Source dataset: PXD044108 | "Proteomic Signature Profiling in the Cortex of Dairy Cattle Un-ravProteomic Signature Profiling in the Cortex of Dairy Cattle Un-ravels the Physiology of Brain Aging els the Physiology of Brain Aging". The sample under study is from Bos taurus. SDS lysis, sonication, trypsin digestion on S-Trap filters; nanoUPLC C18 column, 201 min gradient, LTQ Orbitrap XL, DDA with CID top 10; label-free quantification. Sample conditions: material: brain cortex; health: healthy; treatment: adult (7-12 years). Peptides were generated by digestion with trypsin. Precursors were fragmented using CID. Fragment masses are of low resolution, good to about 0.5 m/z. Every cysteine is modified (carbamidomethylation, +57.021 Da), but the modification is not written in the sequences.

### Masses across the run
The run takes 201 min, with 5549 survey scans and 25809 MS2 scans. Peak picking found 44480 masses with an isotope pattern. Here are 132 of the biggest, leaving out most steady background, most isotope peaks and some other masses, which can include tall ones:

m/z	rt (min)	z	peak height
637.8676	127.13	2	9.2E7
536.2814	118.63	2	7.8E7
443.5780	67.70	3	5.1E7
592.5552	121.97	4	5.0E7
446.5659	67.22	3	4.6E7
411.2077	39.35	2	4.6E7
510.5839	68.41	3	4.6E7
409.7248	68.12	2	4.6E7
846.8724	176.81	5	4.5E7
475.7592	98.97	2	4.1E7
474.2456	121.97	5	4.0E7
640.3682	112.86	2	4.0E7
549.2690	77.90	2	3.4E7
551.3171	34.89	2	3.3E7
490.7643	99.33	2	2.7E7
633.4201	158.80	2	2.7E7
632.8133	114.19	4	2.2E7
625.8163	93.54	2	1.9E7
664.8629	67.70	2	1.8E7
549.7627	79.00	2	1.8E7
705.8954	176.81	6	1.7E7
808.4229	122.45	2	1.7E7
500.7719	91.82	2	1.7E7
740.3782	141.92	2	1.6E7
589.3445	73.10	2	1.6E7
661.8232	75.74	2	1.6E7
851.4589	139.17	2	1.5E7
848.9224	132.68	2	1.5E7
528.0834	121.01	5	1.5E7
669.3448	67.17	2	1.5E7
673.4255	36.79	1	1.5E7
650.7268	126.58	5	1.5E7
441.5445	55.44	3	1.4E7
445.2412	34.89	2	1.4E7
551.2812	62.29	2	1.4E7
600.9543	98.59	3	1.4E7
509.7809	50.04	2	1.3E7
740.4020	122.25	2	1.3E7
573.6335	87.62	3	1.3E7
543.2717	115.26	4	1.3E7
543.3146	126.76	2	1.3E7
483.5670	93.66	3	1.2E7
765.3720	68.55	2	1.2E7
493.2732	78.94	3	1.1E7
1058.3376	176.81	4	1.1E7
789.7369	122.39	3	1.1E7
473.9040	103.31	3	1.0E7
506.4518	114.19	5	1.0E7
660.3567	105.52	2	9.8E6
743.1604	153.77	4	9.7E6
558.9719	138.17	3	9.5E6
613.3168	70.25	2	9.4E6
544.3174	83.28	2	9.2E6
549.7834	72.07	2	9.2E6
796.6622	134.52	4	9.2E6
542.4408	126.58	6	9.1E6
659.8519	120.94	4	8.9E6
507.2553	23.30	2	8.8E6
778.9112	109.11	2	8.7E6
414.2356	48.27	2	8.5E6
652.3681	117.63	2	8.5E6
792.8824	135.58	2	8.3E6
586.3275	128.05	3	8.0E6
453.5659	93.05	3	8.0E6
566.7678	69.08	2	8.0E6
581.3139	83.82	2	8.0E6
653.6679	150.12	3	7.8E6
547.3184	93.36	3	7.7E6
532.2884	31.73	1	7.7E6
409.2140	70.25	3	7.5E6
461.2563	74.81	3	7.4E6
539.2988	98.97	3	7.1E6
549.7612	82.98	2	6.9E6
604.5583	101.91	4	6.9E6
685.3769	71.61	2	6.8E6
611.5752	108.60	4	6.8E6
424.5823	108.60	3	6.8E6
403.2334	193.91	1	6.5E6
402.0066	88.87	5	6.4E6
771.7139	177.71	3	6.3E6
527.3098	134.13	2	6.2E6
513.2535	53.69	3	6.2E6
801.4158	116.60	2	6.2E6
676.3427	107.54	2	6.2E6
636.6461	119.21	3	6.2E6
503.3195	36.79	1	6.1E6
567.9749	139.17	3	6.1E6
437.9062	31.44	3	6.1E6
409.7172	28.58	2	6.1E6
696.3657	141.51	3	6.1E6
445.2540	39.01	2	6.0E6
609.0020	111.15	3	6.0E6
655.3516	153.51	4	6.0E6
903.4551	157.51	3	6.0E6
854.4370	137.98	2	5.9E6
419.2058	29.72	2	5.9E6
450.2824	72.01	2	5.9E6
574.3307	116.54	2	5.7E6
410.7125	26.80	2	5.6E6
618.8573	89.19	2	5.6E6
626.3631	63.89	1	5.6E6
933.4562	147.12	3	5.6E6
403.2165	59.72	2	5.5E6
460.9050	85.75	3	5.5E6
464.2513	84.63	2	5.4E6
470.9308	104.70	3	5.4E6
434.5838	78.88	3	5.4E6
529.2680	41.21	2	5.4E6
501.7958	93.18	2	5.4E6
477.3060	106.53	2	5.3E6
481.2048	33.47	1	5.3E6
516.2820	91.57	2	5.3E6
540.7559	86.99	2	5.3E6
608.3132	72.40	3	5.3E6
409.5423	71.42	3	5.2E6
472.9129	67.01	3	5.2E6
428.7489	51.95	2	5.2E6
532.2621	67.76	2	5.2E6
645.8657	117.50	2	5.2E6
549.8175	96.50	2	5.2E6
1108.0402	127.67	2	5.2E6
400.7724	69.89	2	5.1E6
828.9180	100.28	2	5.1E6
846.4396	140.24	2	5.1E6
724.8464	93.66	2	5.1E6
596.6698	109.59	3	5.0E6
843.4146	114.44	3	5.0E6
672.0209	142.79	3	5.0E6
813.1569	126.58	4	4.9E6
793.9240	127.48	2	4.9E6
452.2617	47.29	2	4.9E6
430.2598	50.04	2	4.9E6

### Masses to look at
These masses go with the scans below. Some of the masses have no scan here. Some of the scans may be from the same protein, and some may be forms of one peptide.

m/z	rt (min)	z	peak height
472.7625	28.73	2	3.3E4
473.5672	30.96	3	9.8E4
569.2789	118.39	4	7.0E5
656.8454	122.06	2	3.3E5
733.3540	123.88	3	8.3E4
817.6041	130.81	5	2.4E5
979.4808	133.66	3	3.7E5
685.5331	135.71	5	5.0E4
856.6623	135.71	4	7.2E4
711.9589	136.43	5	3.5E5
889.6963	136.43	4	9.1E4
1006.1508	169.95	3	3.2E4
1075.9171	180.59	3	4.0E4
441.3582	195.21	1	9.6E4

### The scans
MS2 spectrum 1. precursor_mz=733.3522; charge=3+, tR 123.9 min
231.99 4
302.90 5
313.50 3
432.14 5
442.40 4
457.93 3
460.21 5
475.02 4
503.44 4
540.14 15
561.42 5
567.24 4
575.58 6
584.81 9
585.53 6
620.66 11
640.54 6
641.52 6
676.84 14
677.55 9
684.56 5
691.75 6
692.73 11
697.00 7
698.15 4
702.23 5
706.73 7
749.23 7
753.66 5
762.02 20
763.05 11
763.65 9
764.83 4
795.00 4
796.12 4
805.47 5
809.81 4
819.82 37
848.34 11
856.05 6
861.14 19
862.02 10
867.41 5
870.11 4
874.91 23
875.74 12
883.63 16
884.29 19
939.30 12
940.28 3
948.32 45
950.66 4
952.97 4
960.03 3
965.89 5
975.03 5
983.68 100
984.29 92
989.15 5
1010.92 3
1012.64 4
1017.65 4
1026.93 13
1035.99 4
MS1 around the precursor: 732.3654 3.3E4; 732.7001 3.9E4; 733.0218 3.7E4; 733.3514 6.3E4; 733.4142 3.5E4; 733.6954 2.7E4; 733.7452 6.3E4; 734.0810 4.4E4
Assigned peaks: {"503.44": "y4", "584.81": "y10^2", "620.66": "y11^2", "676.84": "y12^2", "762.02": "y14^2", "819.82": "y15^2", "948.32": "y17^2", "983.68": "y18^2", "231.99": "b2", "848.34": "b16^2", "874.91": "b17-H2O^2 or y16-H2O^2", "884.29": "y16^2 or b17^2"}
Sequence: ACAEQ[+0.9840]DGILASAEQLHAAWR - 45% / ACAEQDGILASAEQLHAAWR at M+1 - 40% / ACAEQDGILASAEQ[+0.9840]LHAAWR - 5%

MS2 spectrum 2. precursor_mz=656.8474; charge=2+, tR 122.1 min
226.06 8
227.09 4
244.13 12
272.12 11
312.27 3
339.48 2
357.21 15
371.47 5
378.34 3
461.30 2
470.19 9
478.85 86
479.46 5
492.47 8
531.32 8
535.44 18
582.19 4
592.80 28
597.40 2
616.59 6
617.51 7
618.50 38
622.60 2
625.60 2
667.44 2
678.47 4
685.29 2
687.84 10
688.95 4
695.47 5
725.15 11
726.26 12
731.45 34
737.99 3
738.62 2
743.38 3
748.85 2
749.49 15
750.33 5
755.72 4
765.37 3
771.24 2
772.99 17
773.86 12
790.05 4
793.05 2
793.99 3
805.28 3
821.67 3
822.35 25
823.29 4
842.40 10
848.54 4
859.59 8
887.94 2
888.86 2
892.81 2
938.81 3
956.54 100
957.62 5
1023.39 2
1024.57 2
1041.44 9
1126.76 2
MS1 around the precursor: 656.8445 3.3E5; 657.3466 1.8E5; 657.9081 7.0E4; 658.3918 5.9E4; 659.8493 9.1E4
Assigned peaks: {"272.12": "y2", "531.32": "y4", "618.50": "y5", "731.45": "y6", "859.59": "y7", "956.54": "y8", "478.85": "y8^2", "535.44": "y9^2", "1126.76": "y10", "244.13": "b2", "357.21": "b3", "695.47": "b6", "1041.44": "b9", "842.40": "y7-NH3", "226.06": "b2-H2O", "678.47": "b6-NH3", "765.37": "b7-NH3", "1024.57": "b9-NH3", "667.44": "a6", "957.62": "y8 M+1"}
Sequence: WGLPQISCVPR - 99%

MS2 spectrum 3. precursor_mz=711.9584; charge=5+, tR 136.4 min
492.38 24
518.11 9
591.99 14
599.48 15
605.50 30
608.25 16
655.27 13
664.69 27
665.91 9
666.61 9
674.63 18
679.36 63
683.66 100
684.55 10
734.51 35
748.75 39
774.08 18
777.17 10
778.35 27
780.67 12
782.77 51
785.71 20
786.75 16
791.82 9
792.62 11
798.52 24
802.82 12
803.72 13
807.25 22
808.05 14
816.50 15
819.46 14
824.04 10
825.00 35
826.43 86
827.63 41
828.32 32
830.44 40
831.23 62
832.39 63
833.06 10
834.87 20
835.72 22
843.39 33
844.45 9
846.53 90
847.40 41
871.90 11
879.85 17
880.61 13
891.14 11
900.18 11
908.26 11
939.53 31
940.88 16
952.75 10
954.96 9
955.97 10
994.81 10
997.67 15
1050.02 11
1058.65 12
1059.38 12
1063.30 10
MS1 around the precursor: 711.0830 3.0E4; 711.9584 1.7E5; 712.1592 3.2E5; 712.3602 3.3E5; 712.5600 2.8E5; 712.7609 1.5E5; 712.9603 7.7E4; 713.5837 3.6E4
Assigned peaks: {"492.38": "y4", "605.50": "y5", "734.51": "y6", "785.71": "y13^2", "748.75": "y19^3", "826.43": "b8", "939.53": "b9", "591.99": "b11^2", "1058.65": "b19^2"}
Sequence: ACVVHGSDLKDMTSEQLDEILKNHTEIVFAR - 99%

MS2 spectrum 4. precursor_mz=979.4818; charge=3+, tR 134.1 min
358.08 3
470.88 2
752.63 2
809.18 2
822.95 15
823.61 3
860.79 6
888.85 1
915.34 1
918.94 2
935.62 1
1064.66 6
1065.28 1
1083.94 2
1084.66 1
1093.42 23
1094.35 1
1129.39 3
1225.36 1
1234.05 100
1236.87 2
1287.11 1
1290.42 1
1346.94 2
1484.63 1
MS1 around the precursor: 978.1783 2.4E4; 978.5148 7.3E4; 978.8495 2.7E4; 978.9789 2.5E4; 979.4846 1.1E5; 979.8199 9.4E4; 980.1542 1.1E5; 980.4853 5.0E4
Assigned peaks: {"1064.66": "y20^2", "1093.42": "y21^2", "1234.05": "y24^2", "822.95": "y24^3", "860.79": "y25^3", "358.08": "b3", "1083.94": "y21-H2O^2"}
Sequence: DELLPLAGPGSQWLGDRGEGEDEAVTPK - 60%

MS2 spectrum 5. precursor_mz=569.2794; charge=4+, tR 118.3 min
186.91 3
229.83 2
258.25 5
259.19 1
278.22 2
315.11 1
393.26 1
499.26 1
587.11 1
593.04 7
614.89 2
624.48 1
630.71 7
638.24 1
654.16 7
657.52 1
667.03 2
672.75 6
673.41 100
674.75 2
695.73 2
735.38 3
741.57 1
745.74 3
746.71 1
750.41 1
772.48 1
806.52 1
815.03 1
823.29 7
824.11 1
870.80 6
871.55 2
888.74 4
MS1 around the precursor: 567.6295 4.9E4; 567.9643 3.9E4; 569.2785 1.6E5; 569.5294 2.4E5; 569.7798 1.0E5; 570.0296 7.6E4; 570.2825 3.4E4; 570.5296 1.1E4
Assigned peaks: {"614.89": "y10^2", "823.29": "y14^2", "888.74": "y15^2", "593.04": "y15^3", "673.41": "y18^3", "735.38": "y19^3", "258.25": "b2", "745.74": "b14^2", "870.80": "b16^2"}
Sequence: AWGAIMTEADKVSELHQEMK - 99%

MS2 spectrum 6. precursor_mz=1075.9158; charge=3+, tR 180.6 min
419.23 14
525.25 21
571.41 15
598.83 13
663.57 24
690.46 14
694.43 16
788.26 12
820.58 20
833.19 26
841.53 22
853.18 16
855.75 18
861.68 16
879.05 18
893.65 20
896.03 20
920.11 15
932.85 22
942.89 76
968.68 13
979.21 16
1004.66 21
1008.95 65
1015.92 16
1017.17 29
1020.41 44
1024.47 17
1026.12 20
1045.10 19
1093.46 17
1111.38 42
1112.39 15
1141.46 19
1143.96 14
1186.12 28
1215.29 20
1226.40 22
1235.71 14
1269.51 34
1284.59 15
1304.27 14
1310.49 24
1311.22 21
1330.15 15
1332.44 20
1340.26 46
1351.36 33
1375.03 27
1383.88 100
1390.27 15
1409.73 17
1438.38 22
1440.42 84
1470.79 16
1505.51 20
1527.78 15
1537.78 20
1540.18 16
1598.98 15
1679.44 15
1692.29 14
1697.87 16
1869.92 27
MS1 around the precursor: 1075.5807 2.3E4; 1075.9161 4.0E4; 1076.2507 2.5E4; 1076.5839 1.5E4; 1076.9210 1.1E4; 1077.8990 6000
Assigned peaks: {"1284.59": "y12", "1697.87": "y17", "1141.46": "y24^2", "1470.79": "b15", "1527.78": "b16", "879.05": "b19^2", "1869.92": "b20", "1020.41": "b22^2", "1383.88": "b29^2", "1440.42": "b30^2", "1540.18": "b32^2", "1026.12": "y22-H2O^2", "841.53": "y8-NH3 or b18-H2O^2"}
Sequence: ACTQPGETVLVTAAAGATGLAVIDVATNILQAK at M+1 - 60%

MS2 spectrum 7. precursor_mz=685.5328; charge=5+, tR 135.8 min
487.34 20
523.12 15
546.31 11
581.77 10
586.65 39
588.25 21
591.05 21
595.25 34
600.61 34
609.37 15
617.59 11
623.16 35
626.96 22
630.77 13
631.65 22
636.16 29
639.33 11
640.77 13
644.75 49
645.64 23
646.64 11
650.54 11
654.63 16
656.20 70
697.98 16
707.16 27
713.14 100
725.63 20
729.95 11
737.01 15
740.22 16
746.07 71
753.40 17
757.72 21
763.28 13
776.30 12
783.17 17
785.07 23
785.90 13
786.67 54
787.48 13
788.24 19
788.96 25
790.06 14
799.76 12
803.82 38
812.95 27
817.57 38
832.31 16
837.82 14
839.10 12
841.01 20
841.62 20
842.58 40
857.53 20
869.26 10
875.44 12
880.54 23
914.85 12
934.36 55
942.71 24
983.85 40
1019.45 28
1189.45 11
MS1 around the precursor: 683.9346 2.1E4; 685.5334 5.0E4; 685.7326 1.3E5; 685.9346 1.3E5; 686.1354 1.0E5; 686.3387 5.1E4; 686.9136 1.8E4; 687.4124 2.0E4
Assigned peaks: {"487.34": "y4", "600.61": "y5", "786.67": "y6", "857.53": "y7", "934.36": "y16^2", "623.16": "y16^3", "983.85": "y17^2", "656.20": "y17^3", "1019.45": "y18^2", "713.14": "y19^3", "746.07": "y20^3", "842.58": "y22^3", "880.54": "y23^3 or b24^3", "787.48": "y6 M+1"}
Sequence: ASEFHDVNCEVVAVSVDSHFSHLAWINTPR - 99%

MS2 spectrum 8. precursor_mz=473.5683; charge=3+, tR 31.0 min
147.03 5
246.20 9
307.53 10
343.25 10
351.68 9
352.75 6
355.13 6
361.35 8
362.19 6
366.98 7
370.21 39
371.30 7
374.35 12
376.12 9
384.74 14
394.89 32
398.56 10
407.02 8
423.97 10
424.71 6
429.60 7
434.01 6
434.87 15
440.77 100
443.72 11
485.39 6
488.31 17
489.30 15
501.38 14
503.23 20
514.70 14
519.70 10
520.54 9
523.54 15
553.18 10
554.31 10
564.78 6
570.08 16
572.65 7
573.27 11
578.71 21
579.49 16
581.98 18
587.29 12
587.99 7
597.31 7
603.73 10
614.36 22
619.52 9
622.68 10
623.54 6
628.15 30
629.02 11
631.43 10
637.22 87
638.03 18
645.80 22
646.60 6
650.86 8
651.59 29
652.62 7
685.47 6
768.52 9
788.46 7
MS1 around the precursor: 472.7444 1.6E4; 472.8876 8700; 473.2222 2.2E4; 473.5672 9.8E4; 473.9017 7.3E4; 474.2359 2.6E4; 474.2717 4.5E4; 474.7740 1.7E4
Assigned peaks: {"147.03": "y1", "246.20": "y2", "374.35": "y3", "488.31": "y4", "651.59": "y5", "788.46": "y6", "394.89": "y6^2", "581.98": "y9^2", "645.80": "y10^2", "631.43": "b5", "768.52": "b6", "384.74": "b6^2", "523.54": "b8^2", "587.29": "b9^2", "637.22": "b10^2", "652.62": "y5 M+1"}
Sequence: KQCVDHYNQVK - 99%

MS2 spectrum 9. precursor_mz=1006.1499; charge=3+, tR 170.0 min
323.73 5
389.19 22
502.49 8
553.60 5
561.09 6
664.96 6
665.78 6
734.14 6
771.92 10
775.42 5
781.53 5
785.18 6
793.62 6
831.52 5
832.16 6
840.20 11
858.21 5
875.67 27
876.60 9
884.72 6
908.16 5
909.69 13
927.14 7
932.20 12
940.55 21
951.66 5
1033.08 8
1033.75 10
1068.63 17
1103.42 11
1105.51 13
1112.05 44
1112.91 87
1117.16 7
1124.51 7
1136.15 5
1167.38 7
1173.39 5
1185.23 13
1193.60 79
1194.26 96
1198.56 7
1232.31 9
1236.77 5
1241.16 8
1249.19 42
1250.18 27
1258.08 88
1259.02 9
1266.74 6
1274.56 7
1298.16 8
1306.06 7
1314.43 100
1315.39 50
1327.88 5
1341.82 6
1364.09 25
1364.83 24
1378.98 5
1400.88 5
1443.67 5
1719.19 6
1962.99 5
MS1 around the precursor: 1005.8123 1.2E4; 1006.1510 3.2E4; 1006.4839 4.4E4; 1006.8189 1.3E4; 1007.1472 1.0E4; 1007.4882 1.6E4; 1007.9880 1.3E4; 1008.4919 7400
Assigned peaks: {"1364.83": "y11", "840.20": "y14^2", "875.67": "y15^2", "1033.08": "y17^2", "1068.63": "y18^2", "1112.05": "y19^2", "1193.60": "y20^2", "1258.08": "y21^2", "1314.43": "y22^2", "1364.09": "y23^2", "389.19": "b3", "502.49": "b4", "793.62": "b6", "951.66": "b8", "1266.74": "b10", "1378.98": "b23^2", "775.42": "b6-H2O", "909.69": "y7 or y23^3", "1103.42": "y19-H2O^2 or y19-NH3^2"}
Sequence: CEVLQYSAWEAQDAEKVVEDIEYLK at M+1 - 75% / CEVLQYSAWEAQ[+0.9840]DAEKVVEDIEYLK - 15% / CEVLQ[+0.9840]YSAWEAQDAEKVVEDIEYLK - 10%
The extra dalton could be deamidation or an isotope peak.

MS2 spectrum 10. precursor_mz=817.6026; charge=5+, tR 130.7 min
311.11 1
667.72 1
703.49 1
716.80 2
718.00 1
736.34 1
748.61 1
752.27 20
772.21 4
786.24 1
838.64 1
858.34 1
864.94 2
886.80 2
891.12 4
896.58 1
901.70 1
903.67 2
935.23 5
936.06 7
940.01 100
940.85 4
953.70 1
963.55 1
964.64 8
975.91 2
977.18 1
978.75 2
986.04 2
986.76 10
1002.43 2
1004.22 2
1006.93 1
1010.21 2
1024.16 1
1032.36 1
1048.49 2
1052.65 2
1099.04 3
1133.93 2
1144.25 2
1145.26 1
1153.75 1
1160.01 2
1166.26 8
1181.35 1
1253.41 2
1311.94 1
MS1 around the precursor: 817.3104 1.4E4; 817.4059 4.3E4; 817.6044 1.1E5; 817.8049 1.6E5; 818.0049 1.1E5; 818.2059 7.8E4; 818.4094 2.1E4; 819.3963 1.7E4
Assigned peaks: {"940.01": "y16^2", "1144.25": "y29^3"}
Sequence: AASVPVEFQEHHLSEVQNMASEEKLEQVLSSMKENK at M+1 - 40% / AASVPVEFQEHHLSEVQN[+0.9840]MASEEKLEQVLSSMKENK - 20% / AASVPVEFQ[+0.9840]EHHLSEVQNMASEEKLEQVLSSMKENK - 10% / AASVPVEFQEHHLSEVQ[+0.9840]NMASEEKLEQVLSSMKENK - 10%

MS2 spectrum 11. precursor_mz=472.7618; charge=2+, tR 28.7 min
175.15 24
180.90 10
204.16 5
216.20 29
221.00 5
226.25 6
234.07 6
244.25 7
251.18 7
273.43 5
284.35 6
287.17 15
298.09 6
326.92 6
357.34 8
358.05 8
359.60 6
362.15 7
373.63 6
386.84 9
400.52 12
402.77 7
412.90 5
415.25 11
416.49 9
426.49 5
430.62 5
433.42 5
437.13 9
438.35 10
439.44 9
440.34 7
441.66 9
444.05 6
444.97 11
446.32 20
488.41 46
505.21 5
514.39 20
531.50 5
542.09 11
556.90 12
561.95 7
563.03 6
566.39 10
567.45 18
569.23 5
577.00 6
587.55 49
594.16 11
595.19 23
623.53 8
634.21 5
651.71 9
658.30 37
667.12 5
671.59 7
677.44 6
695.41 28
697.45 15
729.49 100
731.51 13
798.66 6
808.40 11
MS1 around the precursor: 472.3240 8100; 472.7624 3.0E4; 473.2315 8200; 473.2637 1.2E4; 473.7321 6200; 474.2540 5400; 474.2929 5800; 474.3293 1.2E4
Assigned peaks: {"488.41": "y5", "587.55": "y6", "658.30": "y7", "729.49": "y8", "216.20": "b2", "287.17": "b3"}
Sequence: SQAAVAQAAK - 98%

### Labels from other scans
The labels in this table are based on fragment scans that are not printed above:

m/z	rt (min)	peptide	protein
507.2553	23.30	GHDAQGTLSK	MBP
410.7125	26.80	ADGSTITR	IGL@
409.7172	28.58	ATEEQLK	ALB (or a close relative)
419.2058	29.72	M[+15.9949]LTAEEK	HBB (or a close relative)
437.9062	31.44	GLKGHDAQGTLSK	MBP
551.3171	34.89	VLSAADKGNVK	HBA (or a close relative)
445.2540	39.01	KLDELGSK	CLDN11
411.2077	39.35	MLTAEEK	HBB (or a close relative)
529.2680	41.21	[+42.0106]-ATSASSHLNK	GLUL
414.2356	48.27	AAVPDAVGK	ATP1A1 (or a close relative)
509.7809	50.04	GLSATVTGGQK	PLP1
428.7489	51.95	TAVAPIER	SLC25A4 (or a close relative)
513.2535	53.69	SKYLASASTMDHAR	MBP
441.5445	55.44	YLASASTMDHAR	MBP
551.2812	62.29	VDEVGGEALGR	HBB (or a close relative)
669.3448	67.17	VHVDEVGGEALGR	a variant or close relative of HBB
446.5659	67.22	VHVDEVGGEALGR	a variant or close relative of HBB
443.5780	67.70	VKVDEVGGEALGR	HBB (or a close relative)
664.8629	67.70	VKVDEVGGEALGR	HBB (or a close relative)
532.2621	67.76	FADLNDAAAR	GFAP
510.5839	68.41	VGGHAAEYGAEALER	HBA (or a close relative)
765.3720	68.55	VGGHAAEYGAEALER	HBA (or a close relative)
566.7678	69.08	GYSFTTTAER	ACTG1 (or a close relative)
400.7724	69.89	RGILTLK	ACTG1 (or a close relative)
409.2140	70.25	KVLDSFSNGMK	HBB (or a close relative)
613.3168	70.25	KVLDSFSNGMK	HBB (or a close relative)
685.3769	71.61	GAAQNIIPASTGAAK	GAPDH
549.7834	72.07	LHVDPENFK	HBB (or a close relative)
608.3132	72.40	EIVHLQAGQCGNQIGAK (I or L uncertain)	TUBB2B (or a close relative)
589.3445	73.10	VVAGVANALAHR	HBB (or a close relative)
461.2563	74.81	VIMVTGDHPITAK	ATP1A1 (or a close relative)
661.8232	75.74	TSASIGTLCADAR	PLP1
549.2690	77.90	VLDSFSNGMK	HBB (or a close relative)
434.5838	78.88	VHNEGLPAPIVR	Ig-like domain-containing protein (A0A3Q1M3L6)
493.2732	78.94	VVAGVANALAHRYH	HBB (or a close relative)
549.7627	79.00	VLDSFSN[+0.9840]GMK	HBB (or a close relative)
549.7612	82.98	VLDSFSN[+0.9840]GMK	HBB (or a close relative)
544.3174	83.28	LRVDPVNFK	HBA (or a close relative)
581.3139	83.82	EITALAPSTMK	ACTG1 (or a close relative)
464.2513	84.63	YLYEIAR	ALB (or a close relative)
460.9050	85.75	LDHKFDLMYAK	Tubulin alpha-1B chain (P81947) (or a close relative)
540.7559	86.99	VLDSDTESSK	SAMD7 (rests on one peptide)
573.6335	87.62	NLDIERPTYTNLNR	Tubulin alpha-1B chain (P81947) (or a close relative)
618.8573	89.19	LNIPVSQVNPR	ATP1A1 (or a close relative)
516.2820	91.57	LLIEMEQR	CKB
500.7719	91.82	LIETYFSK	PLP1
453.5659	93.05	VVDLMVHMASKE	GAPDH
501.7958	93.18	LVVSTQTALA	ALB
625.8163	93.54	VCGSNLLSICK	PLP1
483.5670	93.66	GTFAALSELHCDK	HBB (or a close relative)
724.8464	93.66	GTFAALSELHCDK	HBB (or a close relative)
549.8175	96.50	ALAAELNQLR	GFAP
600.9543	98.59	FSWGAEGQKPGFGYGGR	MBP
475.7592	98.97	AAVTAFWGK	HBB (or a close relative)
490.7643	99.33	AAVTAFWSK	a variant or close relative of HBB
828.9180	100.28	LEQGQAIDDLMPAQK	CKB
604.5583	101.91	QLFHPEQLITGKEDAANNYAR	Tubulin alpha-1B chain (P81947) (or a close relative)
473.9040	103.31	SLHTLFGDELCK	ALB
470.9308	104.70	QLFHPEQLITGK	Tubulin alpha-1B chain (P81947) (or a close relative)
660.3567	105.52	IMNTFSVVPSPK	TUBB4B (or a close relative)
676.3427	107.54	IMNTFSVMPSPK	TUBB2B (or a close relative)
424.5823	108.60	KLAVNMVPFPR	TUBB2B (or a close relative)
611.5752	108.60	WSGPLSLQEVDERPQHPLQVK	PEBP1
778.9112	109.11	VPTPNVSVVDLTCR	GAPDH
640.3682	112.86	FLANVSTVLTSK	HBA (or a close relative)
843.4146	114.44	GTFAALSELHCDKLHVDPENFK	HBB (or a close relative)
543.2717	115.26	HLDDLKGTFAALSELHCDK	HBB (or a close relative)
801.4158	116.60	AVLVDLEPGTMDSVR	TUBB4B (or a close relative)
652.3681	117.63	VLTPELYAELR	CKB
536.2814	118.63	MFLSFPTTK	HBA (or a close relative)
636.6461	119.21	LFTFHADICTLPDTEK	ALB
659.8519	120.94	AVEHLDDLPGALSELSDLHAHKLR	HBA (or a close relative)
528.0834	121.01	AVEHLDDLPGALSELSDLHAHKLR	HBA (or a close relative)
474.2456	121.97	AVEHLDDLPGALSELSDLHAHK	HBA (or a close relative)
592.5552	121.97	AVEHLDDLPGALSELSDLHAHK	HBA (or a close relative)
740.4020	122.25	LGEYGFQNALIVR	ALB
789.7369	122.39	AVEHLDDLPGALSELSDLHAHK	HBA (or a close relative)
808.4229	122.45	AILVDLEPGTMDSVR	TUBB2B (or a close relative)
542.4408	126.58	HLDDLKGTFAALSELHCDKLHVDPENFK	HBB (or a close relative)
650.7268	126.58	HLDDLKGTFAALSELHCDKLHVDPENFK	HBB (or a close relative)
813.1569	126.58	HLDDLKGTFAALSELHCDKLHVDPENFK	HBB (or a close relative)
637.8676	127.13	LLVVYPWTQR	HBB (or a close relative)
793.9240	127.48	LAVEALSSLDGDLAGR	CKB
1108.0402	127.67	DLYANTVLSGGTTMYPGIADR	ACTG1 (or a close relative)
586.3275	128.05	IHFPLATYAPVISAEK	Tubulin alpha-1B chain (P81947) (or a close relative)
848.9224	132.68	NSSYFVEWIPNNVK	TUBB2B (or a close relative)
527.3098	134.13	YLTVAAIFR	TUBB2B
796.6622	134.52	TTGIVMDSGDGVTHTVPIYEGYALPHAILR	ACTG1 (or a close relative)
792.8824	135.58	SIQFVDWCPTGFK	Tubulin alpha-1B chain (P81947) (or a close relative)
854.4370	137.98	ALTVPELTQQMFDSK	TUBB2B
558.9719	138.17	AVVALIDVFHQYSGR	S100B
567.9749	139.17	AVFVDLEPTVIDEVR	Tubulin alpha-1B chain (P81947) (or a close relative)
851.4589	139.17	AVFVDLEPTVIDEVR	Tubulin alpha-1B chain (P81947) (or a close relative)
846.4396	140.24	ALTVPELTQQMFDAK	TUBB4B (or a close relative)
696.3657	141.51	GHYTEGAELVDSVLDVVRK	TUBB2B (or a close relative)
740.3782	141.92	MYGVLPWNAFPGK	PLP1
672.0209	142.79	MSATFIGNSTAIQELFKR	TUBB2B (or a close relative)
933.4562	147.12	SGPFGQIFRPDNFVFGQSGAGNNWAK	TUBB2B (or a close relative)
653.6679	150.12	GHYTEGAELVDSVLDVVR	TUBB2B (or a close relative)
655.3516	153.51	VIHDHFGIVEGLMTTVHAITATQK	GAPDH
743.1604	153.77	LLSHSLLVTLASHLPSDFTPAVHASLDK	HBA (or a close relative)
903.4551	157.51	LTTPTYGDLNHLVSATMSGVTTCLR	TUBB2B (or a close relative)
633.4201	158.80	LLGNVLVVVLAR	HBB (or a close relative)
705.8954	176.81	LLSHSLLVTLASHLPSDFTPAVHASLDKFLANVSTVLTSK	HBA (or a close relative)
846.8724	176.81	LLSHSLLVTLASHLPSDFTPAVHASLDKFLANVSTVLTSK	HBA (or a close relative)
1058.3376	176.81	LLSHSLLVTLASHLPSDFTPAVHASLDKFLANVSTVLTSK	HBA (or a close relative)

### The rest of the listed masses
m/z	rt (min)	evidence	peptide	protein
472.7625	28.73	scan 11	SQAAVAQAAK	LETM1
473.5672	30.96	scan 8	KQCVDHYNQVK	NDUFA10
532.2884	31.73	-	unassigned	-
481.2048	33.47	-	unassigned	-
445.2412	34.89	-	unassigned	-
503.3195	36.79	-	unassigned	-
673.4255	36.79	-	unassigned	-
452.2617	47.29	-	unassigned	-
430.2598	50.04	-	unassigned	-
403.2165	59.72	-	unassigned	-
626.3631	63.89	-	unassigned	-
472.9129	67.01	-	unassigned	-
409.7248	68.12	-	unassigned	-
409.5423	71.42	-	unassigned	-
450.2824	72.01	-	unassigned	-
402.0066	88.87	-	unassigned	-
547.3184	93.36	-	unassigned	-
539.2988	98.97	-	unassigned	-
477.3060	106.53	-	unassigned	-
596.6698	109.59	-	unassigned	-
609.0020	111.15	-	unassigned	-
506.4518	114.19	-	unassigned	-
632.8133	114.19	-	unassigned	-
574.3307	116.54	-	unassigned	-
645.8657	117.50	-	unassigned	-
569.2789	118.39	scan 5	AWGAIMTEADKVSELHQEMK	PACSIN1
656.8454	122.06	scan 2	WGLPQISCVPR	BCAN
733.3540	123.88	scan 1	ACAEQ[+0.9840]DGILASAEQLHAAWR (modification uncertain)	HAPLN4
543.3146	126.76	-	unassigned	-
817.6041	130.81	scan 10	AASVPVEFQEHHLSEVQNMASEEKLEQVLSSMKENK at M+1 (modification uncertain)	IDH3B
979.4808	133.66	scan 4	DELLPLAGPGSQWLGDRGEGEDEAVTPK (uncertain)	RTN1, if the peptide is right
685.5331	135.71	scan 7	ASEFHDVNCEVVAVSVDSHFSHLAWINTPR	PRDX3
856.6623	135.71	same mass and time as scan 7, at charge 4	ASEFHDVNCEVVAVSVDSHFSHLAWINTPR	PRDX3
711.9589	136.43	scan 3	ACVVHGSDLKDMTSEQLDEILKNHTEIVFAR	ATP1A2
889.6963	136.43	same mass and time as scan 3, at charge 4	ACVVHGSDLKDMTSEQLDEILKNHTEIVFAR	ATP1A2
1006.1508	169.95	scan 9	CEVLQYSAWEAQDAEKVVEDIEYLK at M+1 (uncertain)	NDUFA10
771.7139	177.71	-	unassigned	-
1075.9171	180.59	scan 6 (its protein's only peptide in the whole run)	ACTQPGETVLVTAAAGATGLAVIDVATNILQAK at M+1 (uncertain)	Quinone oxidoreductase-like protein 2 (A6QQF5), if the peptide is right (rests on one peptide)
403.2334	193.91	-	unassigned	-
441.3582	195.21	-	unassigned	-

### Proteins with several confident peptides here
- Scans 8 and 9: 2 peptides of NADH dehydrogenase [ubiquinone] 1 alpha subcomplex subunit 10, mitochondrial (NDUFA10, P34942). These scans cover residues 169-179 and 241-265 of its 343 residues.